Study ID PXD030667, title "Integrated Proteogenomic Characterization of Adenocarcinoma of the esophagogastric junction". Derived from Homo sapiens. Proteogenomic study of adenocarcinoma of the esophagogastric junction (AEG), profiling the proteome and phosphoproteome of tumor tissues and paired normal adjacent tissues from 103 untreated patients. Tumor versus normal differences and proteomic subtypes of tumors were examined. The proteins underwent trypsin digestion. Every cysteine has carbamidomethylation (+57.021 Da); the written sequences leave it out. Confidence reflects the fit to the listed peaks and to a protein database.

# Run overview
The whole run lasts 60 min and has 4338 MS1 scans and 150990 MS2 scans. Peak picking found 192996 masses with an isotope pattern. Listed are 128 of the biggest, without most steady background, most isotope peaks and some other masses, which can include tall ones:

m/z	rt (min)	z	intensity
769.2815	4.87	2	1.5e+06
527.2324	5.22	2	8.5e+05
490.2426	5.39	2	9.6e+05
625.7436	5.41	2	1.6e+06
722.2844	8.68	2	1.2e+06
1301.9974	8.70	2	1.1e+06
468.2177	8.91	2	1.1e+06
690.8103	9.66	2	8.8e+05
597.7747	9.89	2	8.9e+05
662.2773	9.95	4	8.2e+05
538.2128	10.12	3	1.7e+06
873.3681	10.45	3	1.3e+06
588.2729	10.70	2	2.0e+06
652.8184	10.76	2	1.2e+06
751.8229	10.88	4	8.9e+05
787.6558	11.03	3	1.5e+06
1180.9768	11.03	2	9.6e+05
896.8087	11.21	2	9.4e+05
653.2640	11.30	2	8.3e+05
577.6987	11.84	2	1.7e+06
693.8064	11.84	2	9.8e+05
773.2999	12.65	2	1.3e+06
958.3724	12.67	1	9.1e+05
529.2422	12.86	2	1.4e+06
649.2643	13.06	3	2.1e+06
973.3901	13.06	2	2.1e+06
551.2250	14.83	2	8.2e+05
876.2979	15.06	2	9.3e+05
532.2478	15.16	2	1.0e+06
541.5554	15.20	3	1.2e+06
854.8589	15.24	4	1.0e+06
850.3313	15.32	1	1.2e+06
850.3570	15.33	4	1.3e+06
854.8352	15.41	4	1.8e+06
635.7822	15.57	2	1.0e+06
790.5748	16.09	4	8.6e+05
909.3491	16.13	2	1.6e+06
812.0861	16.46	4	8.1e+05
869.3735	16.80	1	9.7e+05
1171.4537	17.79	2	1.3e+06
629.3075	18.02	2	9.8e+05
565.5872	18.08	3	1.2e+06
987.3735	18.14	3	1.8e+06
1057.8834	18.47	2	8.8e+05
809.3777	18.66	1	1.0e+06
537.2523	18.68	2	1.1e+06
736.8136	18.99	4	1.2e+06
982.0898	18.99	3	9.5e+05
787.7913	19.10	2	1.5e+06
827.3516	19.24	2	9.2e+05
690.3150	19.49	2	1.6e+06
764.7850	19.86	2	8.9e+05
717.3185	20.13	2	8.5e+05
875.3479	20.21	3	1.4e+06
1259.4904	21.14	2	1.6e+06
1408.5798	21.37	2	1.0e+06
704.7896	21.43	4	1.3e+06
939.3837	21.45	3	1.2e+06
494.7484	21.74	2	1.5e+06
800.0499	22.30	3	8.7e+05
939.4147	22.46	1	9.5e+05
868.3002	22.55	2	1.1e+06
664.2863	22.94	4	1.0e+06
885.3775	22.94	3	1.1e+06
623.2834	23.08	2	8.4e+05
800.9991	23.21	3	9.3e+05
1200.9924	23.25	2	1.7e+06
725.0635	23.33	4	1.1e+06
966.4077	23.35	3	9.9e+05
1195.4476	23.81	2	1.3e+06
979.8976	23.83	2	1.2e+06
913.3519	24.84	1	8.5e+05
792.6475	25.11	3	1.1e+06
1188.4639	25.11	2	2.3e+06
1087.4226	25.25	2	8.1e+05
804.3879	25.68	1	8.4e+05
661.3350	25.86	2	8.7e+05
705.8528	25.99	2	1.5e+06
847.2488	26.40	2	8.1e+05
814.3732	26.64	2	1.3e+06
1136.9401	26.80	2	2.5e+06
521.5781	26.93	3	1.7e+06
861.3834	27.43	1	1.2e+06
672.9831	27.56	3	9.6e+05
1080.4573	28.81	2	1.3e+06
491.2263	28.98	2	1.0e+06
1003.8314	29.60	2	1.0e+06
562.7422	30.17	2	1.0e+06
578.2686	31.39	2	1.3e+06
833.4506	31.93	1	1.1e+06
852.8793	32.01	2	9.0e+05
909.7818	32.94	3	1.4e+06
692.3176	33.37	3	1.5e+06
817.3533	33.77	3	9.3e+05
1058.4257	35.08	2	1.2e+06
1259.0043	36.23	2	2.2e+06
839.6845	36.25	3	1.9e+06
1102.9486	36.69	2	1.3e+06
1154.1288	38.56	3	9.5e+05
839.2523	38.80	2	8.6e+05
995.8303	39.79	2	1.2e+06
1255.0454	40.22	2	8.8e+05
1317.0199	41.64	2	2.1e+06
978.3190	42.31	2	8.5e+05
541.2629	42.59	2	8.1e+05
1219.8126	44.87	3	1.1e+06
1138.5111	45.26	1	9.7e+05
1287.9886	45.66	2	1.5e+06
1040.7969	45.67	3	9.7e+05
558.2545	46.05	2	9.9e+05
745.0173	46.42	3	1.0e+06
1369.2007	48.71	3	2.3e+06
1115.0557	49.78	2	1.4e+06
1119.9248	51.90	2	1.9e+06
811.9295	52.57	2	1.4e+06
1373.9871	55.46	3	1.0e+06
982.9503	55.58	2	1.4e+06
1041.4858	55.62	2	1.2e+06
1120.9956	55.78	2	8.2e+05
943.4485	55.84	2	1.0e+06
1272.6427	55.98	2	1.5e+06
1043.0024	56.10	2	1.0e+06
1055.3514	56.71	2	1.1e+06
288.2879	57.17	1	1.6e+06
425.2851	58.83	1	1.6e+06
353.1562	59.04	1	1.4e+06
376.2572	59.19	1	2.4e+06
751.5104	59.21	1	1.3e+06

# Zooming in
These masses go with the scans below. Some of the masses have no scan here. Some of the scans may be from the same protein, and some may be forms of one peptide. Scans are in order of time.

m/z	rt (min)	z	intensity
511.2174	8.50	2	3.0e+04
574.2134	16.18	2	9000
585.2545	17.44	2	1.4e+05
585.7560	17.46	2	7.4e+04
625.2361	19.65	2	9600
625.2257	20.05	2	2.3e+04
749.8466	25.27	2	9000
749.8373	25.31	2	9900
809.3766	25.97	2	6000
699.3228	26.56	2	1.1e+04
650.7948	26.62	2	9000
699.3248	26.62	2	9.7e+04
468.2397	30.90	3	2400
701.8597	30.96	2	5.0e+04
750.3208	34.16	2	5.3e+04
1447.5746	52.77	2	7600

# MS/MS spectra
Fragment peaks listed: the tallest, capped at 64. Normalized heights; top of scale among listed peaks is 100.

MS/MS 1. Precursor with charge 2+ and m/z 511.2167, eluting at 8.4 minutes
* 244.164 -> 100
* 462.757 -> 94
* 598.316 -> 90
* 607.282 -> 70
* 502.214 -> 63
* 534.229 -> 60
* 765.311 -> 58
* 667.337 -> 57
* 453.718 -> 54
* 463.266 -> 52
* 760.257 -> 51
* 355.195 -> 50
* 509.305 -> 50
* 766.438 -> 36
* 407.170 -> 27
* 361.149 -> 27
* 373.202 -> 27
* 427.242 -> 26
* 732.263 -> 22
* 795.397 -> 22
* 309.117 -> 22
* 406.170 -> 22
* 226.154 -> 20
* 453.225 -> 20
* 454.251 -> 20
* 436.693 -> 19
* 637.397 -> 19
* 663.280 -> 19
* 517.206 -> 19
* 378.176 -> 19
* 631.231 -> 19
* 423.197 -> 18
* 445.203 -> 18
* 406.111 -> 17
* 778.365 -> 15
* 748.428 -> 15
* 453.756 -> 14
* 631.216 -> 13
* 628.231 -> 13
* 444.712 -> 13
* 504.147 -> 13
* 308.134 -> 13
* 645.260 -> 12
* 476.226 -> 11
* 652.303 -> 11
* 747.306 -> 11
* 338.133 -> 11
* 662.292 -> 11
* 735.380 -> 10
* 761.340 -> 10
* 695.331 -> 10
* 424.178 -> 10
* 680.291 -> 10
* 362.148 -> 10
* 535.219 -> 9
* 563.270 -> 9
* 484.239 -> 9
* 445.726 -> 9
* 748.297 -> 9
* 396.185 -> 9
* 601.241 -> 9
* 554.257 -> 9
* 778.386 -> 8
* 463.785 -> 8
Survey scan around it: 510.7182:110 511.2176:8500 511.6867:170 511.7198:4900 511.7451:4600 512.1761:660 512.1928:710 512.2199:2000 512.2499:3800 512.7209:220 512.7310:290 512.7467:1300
Annotated peaks:
244.164 → y2 +PK
373.202 → y3 +E
598.316 → y5 +PQ
765.311 → y6 +S(+79.97)
226.154 → y2-18
355.195 → y3-18
484.239 → y4-17
667.337 → y6-98
747.306 → y6-18
748.297 → y6-17
795.397 → y7-98
406.111 → b3-18
423.197 → b4-98
504.147 → b4-17
631.231 → b5-18
680.291 → b6-98
760.257 → b6-18
502.214 → precursor-18^2+
Sequences that fit:
1. QQS(+79.97)PQEPK	99%

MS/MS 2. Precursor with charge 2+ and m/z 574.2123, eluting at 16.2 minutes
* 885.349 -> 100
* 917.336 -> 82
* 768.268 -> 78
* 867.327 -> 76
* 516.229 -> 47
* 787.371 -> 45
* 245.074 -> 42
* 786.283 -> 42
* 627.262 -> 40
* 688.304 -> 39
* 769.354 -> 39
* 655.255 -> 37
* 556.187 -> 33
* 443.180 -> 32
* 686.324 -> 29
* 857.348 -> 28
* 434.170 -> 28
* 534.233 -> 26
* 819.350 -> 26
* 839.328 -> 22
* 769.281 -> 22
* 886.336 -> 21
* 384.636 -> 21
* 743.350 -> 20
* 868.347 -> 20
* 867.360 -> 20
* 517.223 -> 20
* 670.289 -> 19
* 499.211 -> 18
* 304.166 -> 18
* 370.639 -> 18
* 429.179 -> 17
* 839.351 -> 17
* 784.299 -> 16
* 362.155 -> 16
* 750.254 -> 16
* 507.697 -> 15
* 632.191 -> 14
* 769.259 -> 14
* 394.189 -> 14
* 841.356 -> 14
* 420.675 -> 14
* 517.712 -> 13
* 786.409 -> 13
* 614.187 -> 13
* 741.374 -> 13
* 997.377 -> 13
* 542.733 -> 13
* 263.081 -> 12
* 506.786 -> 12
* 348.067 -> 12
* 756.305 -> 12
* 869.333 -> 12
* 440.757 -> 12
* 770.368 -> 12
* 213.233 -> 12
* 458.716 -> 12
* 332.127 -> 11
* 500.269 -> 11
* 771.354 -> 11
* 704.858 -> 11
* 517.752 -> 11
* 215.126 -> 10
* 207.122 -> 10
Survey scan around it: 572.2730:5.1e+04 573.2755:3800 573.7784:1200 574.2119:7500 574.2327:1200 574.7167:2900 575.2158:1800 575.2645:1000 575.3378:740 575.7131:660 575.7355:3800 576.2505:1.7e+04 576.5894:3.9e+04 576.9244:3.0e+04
Annotated peaks:
362.155 → y3 +VED
516.229 → y5 +PG
917.336 → y8 +PHS(+79.97)
786.283 → b7
885.349 → b8 +V
443.180 → b8^2+
507.697 → b9^2+ +E
245.074 → y2-18
819.350 → y8-98
534.233 → b5-98
614.187 → b5-18
688.304 → b7-98
768.268 → b7-18
384.636 → b7-18^2+
787.371 → b8-98
867.327 → b8-18
394.189 → b8-98^2+
434.170 → b8-18^2+
458.716 → b9-98^2+
556.187 → internal PHS(+79.97)PG
655.255 → internal PHS(+79.97)PGV
Sequences that fit:
1. ETPHS(+79.97)PGVED	95%

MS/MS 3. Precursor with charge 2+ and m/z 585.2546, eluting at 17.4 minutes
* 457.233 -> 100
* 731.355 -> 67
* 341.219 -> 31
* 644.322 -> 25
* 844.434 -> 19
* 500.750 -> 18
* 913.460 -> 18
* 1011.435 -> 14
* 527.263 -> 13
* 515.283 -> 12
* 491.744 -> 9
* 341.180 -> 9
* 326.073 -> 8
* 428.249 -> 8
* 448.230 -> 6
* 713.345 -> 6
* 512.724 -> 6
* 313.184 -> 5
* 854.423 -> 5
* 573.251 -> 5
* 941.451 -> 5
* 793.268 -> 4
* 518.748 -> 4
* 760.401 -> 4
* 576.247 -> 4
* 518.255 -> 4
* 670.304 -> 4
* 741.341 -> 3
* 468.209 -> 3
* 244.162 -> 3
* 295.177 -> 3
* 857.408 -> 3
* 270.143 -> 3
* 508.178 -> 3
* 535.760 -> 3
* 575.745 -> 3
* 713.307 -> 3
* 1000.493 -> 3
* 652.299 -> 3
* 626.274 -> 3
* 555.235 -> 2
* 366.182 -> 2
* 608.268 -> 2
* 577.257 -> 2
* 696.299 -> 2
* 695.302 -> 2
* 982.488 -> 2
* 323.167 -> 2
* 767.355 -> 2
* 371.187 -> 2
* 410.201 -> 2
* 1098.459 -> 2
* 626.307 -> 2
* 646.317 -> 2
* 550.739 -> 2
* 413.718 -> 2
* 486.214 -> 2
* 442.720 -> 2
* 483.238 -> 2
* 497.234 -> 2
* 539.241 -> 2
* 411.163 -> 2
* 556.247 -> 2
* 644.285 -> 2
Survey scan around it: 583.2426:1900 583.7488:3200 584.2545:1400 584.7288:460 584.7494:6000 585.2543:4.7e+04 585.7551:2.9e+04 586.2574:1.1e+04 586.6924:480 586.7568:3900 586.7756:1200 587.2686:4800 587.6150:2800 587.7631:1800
Annotated peaks:
244.162 → y2 +PK
341.219 → y3 +P
428.249 → y4 +S
515.283 → y5 +S
644.322 → y6 +E
731.355 → y7 +S
366.182 → y7^2+
844.434 → y8 +L
1011.435 → y9 +S(+79.97)
1098.459 → y10 +S
326.073 → b3 +ASS(+79.97)
626.307 → y6-18
713.345 → y7-18
413.718 → y8-18^2+
913.460 → y9-98
457.233 → y9-98^2+
1000.493 → y10-98
500.750 → y10-98^2+
341.180 → b4-98
508.178 → b5-18
644.285 → b7-98
576.247 → precursor-18^2+
Sequences that fit:
1. ASS(+79.97)LSESSPPK	99%

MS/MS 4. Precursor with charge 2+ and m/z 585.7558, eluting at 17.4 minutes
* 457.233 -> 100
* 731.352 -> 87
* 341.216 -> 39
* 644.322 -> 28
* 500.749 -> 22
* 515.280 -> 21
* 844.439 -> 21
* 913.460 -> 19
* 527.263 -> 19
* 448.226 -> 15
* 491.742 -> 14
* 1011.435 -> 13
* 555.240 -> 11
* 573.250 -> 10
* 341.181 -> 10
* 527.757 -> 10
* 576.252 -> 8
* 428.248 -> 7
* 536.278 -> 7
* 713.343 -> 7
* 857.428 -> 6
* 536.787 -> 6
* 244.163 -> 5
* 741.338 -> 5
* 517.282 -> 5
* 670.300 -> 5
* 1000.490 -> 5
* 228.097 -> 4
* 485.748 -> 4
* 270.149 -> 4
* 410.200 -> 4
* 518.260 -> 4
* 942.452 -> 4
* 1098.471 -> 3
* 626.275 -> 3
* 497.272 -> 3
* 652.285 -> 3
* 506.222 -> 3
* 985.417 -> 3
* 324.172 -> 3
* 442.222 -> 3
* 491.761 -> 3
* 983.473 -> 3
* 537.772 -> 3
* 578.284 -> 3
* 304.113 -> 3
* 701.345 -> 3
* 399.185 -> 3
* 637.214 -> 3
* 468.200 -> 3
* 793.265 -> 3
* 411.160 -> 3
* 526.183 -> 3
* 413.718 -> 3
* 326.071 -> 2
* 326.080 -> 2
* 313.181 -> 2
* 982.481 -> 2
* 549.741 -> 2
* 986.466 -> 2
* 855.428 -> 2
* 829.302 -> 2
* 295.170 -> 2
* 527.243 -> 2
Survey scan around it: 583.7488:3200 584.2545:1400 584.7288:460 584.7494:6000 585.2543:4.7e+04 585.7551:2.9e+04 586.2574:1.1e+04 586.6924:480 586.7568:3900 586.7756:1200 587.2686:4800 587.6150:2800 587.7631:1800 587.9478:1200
Annotated peaks:
244.163 → y2 +PK
341.216 → y3 +P
428.248 → y4 +S
515.280 → y5 +S
644.322 → y6 +E
731.352 → y7 +S
844.439 → y8 +L
1011.435 → y9 +S(+79.97)
506.222 → y9^2+
1098.471 → y10 +S
549.741 → y10^2+
326.071 → b3 +ASS(+79.97)
526.183 → b5 +LS
829.302 → b8 +ESS
497.272 → y5-18
713.343 → y7-18
413.718 → y8-18^2+
913.460 → y9-98
457.233 → y9-98^2+
1000.490 → y10-98
500.749 → y10-98^2+
228.097 → b3-98
341.181 → b4-98
637.214 → b6-18
576.252 → precursor-18^2+
304.113 → internal SES
Sequences that fit:
1. ASS(+79.97)LSESSPPK as its M+1 isotope	99%

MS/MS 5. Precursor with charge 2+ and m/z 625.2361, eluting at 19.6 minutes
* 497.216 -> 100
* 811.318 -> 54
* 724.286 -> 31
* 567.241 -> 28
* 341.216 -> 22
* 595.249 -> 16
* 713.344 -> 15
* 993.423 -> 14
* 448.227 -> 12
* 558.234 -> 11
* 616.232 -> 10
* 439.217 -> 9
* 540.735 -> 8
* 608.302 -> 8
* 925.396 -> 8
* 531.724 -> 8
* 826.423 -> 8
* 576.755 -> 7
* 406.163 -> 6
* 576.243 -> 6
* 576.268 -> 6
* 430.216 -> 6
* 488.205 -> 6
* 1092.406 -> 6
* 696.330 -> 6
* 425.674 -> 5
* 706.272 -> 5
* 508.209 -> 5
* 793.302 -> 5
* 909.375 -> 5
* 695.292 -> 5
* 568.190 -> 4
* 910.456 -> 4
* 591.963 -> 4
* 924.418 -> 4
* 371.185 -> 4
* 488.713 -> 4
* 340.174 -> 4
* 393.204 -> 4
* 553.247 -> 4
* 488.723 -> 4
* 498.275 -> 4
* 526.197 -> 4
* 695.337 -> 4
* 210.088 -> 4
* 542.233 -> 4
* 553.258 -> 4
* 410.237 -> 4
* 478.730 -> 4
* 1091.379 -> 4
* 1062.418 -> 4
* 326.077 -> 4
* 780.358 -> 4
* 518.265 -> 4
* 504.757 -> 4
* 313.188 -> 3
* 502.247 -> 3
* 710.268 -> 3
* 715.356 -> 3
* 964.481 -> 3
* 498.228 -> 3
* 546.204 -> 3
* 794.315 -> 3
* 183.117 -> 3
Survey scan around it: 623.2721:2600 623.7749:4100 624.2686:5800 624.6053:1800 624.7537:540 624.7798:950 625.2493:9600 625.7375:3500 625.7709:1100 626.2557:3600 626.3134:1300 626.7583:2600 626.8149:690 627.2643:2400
Relative to scan 3, this peptide measures about 79.96 Da heavier. The peaks in common include scan 3's b3 and y3. Moved by the same mass, divided by the ion's charge: that scan's y4 to 508.209, y5 to 595.249, y6 to 724.286, y7 to 811.318, y7^2+ to 406.163.
Annotated peaks:
341.216 → y3 +PPK
508.209 → y4 +S(+79.97)
595.249 → y5 +S
724.286 → y6 +E
811.318 → y7 +S
406.163 → y7^2+
924.418 → y8 +L
546.204 → y9^2+ +S(+79.97)
326.077 → b3 +ASS(+79.97)
526.197 → b5 +LS
410.237 → y4-98
706.272 → y6-18
713.344 → y7-98
793.302 → y7-18
826.423 → y8-98
993.423 → y9-98
497.216 → y9-98^2+
540.735 → y10-98^2+
576.243 → precursor-98^2+
616.232 → precursor-18^2+
Sequences that fit:
1. ASS(+79.97)LSESS(+79.97)PPK	95%

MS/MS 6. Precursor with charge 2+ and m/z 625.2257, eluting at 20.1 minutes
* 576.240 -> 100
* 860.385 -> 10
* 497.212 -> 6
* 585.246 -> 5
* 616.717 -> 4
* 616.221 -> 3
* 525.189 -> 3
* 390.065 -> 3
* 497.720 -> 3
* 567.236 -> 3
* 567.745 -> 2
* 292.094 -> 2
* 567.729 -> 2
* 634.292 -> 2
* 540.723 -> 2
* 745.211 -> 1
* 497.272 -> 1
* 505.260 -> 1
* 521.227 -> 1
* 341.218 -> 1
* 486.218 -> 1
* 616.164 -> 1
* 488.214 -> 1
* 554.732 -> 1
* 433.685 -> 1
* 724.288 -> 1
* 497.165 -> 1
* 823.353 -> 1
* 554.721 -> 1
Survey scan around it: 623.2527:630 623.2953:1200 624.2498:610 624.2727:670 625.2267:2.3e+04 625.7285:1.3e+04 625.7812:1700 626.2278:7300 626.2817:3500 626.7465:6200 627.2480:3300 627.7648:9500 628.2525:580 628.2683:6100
Annotated peaks:
341.218 → y3 +PPK
724.288 → y6 +ESS(+79.97)
497.272 → y5-98
497.212 → y9-98^2+
616.717 → precursor-17^2+
Sequences that fit:
1. ASS(+79.97)LSESS(+79.97)PPK	40%
2. AS(+79.97)SLSESS(+79.97)PPK	15%
3. ASS(+79.97)LSES(+79.97)SPPK	10%
4. ASSLS(+79.97)ESS(+79.97)PPK	10%
5. another sequence or form	25%
Positional isomers that this scan does not fully resolve.

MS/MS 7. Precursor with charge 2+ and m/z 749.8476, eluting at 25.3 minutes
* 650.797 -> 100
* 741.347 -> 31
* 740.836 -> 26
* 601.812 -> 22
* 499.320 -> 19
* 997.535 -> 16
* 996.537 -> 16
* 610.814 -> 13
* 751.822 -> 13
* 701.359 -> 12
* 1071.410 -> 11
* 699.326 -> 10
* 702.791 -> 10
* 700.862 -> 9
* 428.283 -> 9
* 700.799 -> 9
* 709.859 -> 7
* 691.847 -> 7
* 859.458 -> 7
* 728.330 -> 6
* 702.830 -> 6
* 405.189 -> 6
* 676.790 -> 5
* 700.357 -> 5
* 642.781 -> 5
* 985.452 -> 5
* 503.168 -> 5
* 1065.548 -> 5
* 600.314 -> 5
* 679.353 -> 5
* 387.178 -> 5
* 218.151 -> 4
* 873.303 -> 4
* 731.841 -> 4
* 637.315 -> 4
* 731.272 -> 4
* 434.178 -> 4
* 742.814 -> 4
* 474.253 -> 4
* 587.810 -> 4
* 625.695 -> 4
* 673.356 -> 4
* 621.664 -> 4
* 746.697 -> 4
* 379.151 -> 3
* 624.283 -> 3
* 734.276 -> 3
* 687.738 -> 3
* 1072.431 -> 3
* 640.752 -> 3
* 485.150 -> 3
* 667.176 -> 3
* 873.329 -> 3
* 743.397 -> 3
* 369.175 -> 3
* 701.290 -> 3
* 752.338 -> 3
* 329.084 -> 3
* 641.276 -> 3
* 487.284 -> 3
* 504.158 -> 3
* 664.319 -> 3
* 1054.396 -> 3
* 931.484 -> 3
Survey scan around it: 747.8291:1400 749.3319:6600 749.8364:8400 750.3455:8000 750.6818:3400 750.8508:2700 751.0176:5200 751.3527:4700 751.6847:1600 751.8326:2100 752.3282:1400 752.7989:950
Annotated peaks:
218.151 → y2 +AK
428.283 → y4 +PI
499.320 → y5 +A
743.397 → y7 +ED
996.537 → y10 +PGV
650.797 → y12^2+ +HS(+79.97)
699.326 → y13^2+ +P
503.168 → b4
1071.410 → b10
641.276 → b12^2+ +PI
676.790 → b13^2+ +A
1065.548 → y11-98
601.812 → y12-98^2+
405.189 → b4-98
485.150 → b4-18
434.178 → b8-18^2+
700.862 → precursor-98^2+
740.836 → precursor-18^2+
741.347 → precursor-17^2+
701.359 → precursor-98^2+ iso1
997.535 → y10 iso1
Sequences that fit:
1. TPHS(+79.97)PGVEDAPIAK	99%

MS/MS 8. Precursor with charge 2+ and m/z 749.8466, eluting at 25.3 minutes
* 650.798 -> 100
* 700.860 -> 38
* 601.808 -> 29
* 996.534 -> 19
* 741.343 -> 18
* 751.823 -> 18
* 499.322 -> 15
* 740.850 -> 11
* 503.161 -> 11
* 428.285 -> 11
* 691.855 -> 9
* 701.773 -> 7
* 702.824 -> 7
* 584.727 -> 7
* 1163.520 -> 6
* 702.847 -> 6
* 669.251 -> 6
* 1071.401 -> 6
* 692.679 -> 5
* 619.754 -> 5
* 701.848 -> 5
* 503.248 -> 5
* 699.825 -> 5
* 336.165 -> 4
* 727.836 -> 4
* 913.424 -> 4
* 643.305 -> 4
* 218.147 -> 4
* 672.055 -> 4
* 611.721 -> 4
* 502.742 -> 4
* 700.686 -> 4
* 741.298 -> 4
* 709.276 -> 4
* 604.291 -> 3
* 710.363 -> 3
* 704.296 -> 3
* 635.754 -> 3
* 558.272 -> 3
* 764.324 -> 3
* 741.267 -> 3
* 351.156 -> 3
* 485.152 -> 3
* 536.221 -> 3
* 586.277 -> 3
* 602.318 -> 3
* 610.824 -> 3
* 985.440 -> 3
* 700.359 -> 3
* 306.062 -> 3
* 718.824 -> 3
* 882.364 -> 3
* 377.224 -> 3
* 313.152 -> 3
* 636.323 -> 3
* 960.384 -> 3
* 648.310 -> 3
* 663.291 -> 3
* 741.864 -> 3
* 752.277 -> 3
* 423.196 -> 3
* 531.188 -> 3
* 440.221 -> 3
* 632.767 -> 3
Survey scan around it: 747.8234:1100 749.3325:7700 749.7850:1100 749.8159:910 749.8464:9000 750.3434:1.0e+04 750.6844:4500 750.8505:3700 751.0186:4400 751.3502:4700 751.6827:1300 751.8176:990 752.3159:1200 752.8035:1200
The same precursor as scan 7 and at about the same time. Recurring here: scan 7's b4, b10, y2, y4, y5, y10 and y12^2+.
Annotated peaks:
218.147 → y2 +AK
428.285 → y4 +PI
499.322 → y5 +A
996.534 → y10
1163.520 → y11 +S(+79.97)
650.798 → y12^2+ +H
336.165 → b3 +TPH
503.161 → b4 +S(+79.97)
1071.401 → b10
584.727 → b11^2+ +P
601.808 → y12-98^2+
485.152 → b4-18
700.860 → precursor-98^2+
740.850 → precursor-18^2+
741.343 → precursor-17^2+
Sequences that fit:
1. TPHS(+79.97)PGVEDAPIAK	99%

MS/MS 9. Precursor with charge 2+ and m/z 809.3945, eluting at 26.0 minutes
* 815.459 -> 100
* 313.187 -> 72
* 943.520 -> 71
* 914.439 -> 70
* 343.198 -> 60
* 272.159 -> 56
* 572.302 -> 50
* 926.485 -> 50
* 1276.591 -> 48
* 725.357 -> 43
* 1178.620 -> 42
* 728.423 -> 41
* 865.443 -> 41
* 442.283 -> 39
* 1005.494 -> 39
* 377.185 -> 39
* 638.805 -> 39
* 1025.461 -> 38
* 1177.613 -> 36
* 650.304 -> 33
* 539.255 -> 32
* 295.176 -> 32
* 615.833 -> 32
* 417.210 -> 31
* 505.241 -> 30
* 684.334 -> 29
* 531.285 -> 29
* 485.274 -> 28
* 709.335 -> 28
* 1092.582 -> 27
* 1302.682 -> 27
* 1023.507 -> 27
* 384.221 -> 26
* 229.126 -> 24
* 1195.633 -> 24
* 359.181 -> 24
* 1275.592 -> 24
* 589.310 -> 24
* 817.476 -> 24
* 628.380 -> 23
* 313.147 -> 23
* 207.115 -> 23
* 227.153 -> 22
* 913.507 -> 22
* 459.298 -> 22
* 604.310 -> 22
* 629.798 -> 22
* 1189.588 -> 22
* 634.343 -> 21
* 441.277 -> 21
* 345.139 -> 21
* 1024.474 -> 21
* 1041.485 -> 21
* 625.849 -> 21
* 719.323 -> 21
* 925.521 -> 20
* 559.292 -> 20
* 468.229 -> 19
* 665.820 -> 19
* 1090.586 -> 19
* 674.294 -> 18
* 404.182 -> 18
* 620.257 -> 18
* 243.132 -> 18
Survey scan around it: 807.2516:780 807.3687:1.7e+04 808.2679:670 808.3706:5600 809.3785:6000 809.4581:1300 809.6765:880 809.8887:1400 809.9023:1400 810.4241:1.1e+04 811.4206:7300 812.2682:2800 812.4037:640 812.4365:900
Annotated peaks:
539.255 → y4
725.357 → y6 +SV
1041.485 → y9 +QST
1275.592 → y11 +SF
709.335 → y13^2+ +AA
272.159 → b3 +TVA
343.198 → b4 +A
604.310 → b12^2+
313.187 → y3-98
441.277 → y4-98
728.423 → y7-98
815.459 → y8-98
943.520 → y9-98
1024.474 → y9-17
1090.586 → y10-98
1177.613 → y11-98
589.310 → y11-98^2+
1178.620 → y11-98 iso1
Sequences that fit:
1. TVAASFQSTSVKS(+79.97)PK	98%

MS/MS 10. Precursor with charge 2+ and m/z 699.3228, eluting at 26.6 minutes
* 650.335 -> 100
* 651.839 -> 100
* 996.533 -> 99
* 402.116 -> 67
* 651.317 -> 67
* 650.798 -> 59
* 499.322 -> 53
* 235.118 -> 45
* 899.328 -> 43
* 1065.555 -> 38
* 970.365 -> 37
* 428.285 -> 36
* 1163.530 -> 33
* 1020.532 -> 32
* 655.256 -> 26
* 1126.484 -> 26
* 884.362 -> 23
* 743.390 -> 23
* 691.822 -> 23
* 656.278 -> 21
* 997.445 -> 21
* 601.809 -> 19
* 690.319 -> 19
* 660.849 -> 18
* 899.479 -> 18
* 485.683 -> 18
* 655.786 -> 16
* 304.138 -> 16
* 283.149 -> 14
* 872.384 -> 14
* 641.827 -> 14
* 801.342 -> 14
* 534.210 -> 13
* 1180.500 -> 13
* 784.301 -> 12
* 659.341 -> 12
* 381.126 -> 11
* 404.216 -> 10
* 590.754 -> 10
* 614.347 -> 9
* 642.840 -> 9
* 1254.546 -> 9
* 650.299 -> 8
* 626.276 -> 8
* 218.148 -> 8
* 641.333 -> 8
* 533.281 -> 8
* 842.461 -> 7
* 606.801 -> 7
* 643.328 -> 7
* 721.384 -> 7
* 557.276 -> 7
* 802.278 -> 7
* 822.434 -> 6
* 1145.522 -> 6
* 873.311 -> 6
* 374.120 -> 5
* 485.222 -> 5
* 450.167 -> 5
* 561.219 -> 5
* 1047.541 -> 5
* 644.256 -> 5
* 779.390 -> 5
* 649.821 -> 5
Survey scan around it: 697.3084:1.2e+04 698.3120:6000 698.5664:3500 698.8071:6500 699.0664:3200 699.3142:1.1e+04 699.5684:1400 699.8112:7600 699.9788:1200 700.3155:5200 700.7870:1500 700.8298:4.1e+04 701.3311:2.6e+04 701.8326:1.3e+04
Compared with scan 8, this peptide measures about 101.05 Da lighter. Recurring here: that scan's y2, y4, y5, y10, y11 and y12^2+. Moved by the same mass, divided by the ion's charge: scan 8's b3 to 235.118 (b2 here), b4 to 402.116 (b3 here), b10 to 970.365 (b9 here), b11^2+ to 534.210 (b10^2+ here).
Annotated peaks:
218.148 → y2 +AK
428.285 → y4 +PI
499.322 → y5 +A
614.347 → y6 +D
743.390 → y7 +E
842.461 → y8 +V
899.479 → y9 +G
996.533 → y10 +P
1163.530 → y11 +S(+79.97)
650.798 → y12^2+ +H
235.118 → b2 +PH
402.116 → b3 +S(+79.97)
655.256 → b6 +PGV
784.301 → b7 +E
899.328 → b8 +D
450.167 → b8^2+
970.365 → b9 +A
485.683 → b9^2+
534.210 → b10^2+ +P
1180.500 → b11 +I
590.754 → b11^2+
626.276 → b12^2+ +A
1065.555 → y11-98
1145.522 → y11-18
533.281 → y11-98^2+
601.809 → y12-98^2+
304.138 → b3-98
557.276 → b6-98
801.342 → b8-98
872.384 → b9-98
485.222 → b10-98^2+
374.120 → a3
650.335 → precursor-98^2+
690.319 → precursor-18^2+
Sequences that fit:
1. PHS(+79.97)PGVEDAPIAK	99%

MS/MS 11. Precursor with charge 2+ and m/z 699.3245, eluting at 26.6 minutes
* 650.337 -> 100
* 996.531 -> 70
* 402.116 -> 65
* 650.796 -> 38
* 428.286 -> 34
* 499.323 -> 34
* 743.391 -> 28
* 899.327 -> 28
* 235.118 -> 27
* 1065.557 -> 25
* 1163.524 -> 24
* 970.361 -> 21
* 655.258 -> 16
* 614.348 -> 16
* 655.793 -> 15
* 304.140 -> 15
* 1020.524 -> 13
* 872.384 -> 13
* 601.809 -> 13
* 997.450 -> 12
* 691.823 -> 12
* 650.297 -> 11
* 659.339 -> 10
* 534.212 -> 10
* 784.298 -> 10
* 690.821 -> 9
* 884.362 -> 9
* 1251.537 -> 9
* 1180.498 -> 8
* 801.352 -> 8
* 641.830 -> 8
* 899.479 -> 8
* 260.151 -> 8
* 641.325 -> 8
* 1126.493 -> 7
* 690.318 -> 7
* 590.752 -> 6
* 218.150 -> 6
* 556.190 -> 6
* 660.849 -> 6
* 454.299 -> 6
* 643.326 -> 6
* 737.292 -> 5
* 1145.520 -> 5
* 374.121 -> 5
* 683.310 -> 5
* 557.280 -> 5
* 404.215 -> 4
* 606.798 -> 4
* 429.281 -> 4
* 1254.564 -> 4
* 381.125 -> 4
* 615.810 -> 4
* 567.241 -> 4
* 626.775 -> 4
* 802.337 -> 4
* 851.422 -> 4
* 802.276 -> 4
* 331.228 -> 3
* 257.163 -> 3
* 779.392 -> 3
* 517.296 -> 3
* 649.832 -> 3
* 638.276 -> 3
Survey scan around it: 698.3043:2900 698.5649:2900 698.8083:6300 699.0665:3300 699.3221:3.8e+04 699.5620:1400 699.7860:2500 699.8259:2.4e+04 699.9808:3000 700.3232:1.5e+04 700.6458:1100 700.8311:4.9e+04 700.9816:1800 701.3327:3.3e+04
The same precursor as scan 10 and at about the same time. Shared peaks include scan 10's y4, y5, y6, y7, y9, y10, y11 and y12^2+.
Annotated peaks:
218.150 → y2 +AK
428.286 → y4 +PI
499.323 → y5 +A
614.348 → y6 +D
743.391 → y7 +E
899.479 → y9 +GV
996.531 → y10 +P
1163.524 → y11 +S(+79.97)
650.796 → y12^2+ +H
235.118 → b2 +PH
402.116 → b3 +S(+79.97)
556.190 → b5 +PG
655.258 → b6 +V
784.298 → b7 +E
899.327 → b8 +D
970.361 → b9 +A
534.212 → b10^2+ +P
1180.498 → b11 +I
590.752 → b11^2+
1251.537 → b12 +A
1065.557 → y11-98
1145.520 → y11-18
601.809 → y12-98^2+
304.140 → b3-98
557.280 → b6-98
801.352 → b8-98
872.384 → b9-98
374.121 → a3
650.337 → precursor-98^2+
690.318 → precursor-18^2+
690.821 → precursor-18^2+ iso1
Sequences that fit:
1. PHS(+79.97)PGVEDAPIAK	99%

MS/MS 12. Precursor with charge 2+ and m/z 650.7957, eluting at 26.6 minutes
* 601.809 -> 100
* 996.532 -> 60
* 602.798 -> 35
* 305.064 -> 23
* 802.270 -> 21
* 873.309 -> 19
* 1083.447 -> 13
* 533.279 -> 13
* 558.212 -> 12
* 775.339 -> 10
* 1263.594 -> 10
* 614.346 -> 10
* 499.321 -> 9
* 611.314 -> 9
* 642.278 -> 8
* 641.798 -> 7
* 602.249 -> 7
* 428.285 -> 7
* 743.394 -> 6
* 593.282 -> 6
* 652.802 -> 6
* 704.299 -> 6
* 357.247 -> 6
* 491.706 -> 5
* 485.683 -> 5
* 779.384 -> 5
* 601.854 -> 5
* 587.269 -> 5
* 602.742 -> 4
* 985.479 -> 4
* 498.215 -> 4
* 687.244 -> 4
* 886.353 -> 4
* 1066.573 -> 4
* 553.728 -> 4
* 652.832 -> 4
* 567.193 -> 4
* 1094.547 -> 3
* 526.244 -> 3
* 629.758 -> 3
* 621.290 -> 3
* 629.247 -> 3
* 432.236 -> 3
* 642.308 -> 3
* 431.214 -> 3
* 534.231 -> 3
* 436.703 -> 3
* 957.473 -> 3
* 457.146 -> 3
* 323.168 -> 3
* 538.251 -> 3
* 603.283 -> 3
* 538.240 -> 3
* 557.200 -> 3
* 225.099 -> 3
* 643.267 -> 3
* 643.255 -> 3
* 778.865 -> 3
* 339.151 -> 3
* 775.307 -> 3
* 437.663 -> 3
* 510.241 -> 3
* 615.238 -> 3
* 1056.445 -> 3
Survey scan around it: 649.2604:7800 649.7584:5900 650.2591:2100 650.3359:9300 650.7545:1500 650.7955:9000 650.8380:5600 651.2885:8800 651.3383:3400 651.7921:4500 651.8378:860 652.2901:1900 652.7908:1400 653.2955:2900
Relative to scan 10, this peptide measures about 97.05 Da lighter. The peaks in common include that scan's y4, y5, y6, y7 and y10. Moved by the same mass: that scan's b3 to 305.064 (b2 here), b6 to 558.212 (b5 here), b7 to 687.244 (b6 here), b8 to 802.270 (b7 here), b9 to 873.309 (b8 here).
Annotated peaks:
428.285 → y4
499.321 → y5 +A
614.346 → y6 +D
743.394 → y7 +E
996.532 → y10 +PGV
305.064 → b2 +HS(+79.97)
558.212 → b5 +PGV
687.244 → b6 +E
802.270 → b7 +D
873.309 → b8 +A
485.683 → b9^2+ +P
1083.447 → b10 +I
533.279 → y11-98^2+
704.299 → b7-98
775.339 → b8-98
436.703 → b9-98^2+
985.479 → b10-98
601.809 → precursor-98^2+
641.798 → precursor-18^2+
642.278 → precursor-17^2+
498.215 → internal PGVED
Sequences that fit:
1. HS(+79.97)PGVEDAPIAK	99%

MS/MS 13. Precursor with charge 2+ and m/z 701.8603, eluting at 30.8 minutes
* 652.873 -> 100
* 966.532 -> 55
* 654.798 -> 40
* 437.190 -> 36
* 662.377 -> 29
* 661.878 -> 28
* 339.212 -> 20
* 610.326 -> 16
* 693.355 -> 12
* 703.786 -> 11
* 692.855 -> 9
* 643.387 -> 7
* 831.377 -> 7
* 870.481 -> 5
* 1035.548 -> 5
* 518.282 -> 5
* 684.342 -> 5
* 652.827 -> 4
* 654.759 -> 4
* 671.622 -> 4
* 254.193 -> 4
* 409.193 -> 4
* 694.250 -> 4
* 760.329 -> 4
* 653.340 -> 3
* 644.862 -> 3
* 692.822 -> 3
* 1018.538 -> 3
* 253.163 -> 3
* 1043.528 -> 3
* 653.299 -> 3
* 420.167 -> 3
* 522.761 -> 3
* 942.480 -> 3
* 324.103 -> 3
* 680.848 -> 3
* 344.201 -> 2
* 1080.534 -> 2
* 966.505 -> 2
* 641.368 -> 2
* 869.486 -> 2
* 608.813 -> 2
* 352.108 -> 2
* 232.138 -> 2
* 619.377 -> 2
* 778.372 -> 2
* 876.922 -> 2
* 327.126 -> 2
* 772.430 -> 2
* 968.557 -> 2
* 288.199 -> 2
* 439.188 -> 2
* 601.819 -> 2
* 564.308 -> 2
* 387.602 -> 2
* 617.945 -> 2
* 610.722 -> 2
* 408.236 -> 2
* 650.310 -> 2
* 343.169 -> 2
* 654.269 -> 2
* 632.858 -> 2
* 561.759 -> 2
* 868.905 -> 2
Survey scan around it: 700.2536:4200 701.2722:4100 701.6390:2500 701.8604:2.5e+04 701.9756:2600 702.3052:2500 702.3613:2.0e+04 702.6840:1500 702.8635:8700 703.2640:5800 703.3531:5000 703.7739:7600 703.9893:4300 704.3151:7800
Annotated peaks:
232.138 → y2 +GR
643.387 → y6
772.430 → y7 +E
869.486 → y8 +P
966.532 → y9 +P
437.190 → b3 +LRS(+79.97)
760.329 → b6 +PPE
831.377 → b7 +A
1043.528 → b9 +LV
343.169 → y3-17
1035.548 → y10-98
518.282 → y10-98^2+
253.163 → b2-17
339.212 → b3-98
420.167 → b3-17
409.193 → a3
652.873 → precursor-98^2+
692.855 → precursor-18^2+
693.355 → precursor-17^2+
324.103 → internal RS(+79.97)
Sequences that fit:
1. LRS(+79.97)PPEALVQGR	99%

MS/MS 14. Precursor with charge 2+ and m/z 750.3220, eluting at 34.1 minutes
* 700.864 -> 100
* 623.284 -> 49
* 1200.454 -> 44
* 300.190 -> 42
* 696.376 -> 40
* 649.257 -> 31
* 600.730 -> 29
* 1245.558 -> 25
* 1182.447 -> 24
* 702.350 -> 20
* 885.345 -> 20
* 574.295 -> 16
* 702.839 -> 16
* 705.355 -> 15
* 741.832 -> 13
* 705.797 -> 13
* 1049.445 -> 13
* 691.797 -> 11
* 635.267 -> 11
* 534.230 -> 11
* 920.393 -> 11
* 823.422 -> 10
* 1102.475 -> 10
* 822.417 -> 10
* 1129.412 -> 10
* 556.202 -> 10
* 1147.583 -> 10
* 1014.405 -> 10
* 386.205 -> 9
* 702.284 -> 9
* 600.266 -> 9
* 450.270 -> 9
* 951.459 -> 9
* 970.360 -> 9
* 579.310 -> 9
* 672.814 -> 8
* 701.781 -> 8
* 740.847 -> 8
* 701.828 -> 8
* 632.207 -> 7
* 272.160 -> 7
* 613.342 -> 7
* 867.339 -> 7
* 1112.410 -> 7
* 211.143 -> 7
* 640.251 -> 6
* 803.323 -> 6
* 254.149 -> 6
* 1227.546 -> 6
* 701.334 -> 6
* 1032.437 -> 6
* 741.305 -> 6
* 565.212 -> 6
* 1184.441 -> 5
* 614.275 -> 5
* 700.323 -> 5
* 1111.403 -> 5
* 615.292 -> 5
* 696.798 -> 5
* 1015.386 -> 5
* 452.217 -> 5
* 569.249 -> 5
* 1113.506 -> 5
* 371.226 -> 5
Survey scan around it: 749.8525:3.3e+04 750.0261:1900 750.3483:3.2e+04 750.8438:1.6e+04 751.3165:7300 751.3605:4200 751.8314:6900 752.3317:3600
Annotated peaks:
300.190 → y3 +PIA
371.226 → y4 +A
615.292 → y6 +ED
635.267 → y12^2+
632.207 → b5
885.345 → b8 +PGV
1014.405 → b9 +E
1129.412 → b10 +D
565.212 → b10^2+
1200.454 → b11 +A
600.730 → b11^2+
649.257 → b12^2+ +P
705.797 → b13^2+ +I
534.230 → b5-98
867.339 → b8-18
1111.403 → b10-18
556.202 → b10-18^2+
1102.475 → b11-98
1182.447 → b11-18
600.266 → b12-98^2+
640.251 → b12-18^2+
696.798 → b13-18^2+
701.334 → precursor-98^2+
741.305 → precursor-18^2+
254.149 → internal PGV
1112.410 → b10-18 iso1
Sequences that fit:
1. ETPHS(+79.97)PGVEDAPIA	85%
2. ET(+79.97)PHSPGVEDAPIA	15%
Positional isomers that this scan does not fully resolve.

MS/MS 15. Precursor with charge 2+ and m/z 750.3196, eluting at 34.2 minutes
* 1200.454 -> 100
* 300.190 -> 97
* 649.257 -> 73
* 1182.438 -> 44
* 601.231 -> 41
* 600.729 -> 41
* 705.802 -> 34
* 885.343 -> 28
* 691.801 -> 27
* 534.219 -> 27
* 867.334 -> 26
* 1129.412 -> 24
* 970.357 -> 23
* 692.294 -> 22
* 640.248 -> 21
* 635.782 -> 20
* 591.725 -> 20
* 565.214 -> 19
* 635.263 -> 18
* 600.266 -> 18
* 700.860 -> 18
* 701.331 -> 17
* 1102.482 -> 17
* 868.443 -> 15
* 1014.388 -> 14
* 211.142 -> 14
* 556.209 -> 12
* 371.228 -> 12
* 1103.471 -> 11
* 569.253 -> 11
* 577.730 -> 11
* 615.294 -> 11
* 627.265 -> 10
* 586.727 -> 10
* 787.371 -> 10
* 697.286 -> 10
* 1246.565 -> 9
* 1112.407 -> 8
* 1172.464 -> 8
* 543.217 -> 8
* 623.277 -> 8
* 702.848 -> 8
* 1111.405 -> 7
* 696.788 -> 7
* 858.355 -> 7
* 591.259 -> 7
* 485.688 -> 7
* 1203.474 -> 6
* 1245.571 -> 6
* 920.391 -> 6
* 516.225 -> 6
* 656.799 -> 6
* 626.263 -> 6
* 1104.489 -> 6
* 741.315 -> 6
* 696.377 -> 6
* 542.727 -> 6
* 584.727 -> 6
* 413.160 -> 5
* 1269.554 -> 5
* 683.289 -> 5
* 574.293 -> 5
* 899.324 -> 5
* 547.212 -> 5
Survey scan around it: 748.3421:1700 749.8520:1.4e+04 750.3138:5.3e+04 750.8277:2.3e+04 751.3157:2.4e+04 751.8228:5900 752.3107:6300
The same precursor as scan 14 and at about the same time. The peaks in common include scan 14's b10^2+, b11, b11^2+, b12^2+, b13^2+, y3, y4 and y6.
Annotated peaks:
300.190 → y3 +PIA
371.228 → y4 +A
615.294 → y6 +ED
868.443 → y9 +PGV
1269.554 → y12 +PHS(+79.97)
885.343 → b8
1014.388 → b9 +E
1129.412 → b10 +D
565.214 → b10^2+
1200.454 → b11 +A
600.729 → b11^2+
649.257 → b12^2+ +P
705.802 → b13^2+ +I
626.263 → y12-18^2+
787.371 → b8-98
867.334 → b8-18
1111.405 → b10-18
516.225 → b10-98^2+
556.209 → b10-18^2+
1102.482 → b11-98
1182.438 → b11-18
591.725 → b11-18^2+
600.266 → b12-98^2+
640.248 → b12-18^2+
656.799 → b13-98^2+
696.788 → b13-18^2+
1172.464 → a11
701.331 → precursor-98^2+
741.315 → precursor-18^2+
211.142 → internal PI
569.253 → internal PGVEDA
601.231 → b11^2+ iso1
697.286 → b13-18^2+ iso1
1112.407 → b10-18 iso1
Sequences that fit:
1. ETPHS(+79.97)PGVEDAPIA	85%
2. ET(+79.97)PHSPGVEDAPIA	15%
Positional isomers that this scan does not fully resolve.

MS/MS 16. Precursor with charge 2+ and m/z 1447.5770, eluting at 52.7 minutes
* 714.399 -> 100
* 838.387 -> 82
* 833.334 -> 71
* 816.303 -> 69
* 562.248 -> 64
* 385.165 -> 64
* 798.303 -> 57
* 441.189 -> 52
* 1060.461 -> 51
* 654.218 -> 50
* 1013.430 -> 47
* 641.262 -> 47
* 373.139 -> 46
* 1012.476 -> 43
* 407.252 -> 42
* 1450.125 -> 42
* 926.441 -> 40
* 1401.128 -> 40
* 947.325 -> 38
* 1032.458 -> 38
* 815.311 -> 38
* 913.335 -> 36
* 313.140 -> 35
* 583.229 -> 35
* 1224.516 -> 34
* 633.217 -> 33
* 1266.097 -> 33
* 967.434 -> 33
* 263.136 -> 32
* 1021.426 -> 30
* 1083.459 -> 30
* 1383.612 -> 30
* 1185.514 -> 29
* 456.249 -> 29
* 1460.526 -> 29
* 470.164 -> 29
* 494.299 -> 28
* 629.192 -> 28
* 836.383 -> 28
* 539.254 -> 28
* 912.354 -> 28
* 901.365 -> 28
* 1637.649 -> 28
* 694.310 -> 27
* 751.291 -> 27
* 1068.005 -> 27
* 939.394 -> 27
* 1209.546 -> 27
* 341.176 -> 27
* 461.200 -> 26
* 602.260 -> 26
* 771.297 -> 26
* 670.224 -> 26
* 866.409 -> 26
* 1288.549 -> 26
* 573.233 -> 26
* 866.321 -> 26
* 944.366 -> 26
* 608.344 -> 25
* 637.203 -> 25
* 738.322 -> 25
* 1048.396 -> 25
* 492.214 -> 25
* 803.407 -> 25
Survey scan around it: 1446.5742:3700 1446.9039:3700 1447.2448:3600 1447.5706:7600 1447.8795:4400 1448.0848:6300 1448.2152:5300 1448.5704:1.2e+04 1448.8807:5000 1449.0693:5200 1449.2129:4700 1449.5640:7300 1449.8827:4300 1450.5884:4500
Annotated peaks:
494.299 → y4
608.344 → y5 +N
838.387 → y7 +DD
967.434 → y8 +E
461.200 → b4
833.334 → b7 +ENE
1060.461 → b9 +NL
1288.549 → b11 +VE
1637.649 → y15-98
815.311 → b7-18
816.303 → b7-17
1032.458 → a9
Sequences that fit:
1. SLEMENENLVENGADS(+79.97)DEDDNSFLK	90%

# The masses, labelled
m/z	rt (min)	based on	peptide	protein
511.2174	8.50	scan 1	QQS(+79.97)PQEPK	LIMA1
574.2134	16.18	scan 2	ETPHS(+79.97)PGVED	LIMA1
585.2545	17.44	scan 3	ASS(+79.97)LSESSPPK	LIMA1
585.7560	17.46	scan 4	ASS(+79.97)LSESSPPK as its M+1 isotope	LIMA1
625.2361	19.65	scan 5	ASS(+79.97)LSESS(+79.97)PPK	LIMA1
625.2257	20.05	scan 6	ASS(+79.97)LSESS(+79.97)PPK (only a guess)	LIMA1, if the peptide is right
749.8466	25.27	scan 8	TPHS(+79.97)PGVEDAPIAK	LIMA1
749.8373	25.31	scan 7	TPHS(+79.97)PGVEDAPIAK	LIMA1
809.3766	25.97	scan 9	TVAASFQSTSVKS(+79.97)PK	LIMA1
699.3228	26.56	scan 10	PHS(+79.97)PGVEDAPIAK	LIMA1
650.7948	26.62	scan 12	HS(+79.97)PGVEDAPIAK	LIMA1
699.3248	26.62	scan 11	PHS(+79.97)PGVEDAPIAK	LIMA1
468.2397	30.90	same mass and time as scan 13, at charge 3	LRS(+79.97)PPEALVQGR	LIMA1
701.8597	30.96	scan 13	LRS(+79.97)PPEALVQGR	LIMA1
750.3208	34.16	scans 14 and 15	ETPHS(+79.97)PGVEDAPIA (site uncertain)	LIMA1
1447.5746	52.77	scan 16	SLEMENENLVENGADS(+79.97)DEDDNSFLK	LIMA1

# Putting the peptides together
- Scans 1, 2, 3, 4, 5, 7, 8, 9, 10, 11, 12, 13, 14, 15 and 16: 10 peptides of LIM domain and actin-binding protein 1 (LIMA1, Q9UHB6). These scans cover residues 130-141, 367-377, 486-500, 592-606 and 671-703 of its 759 residues. Scan 6 may belong here too.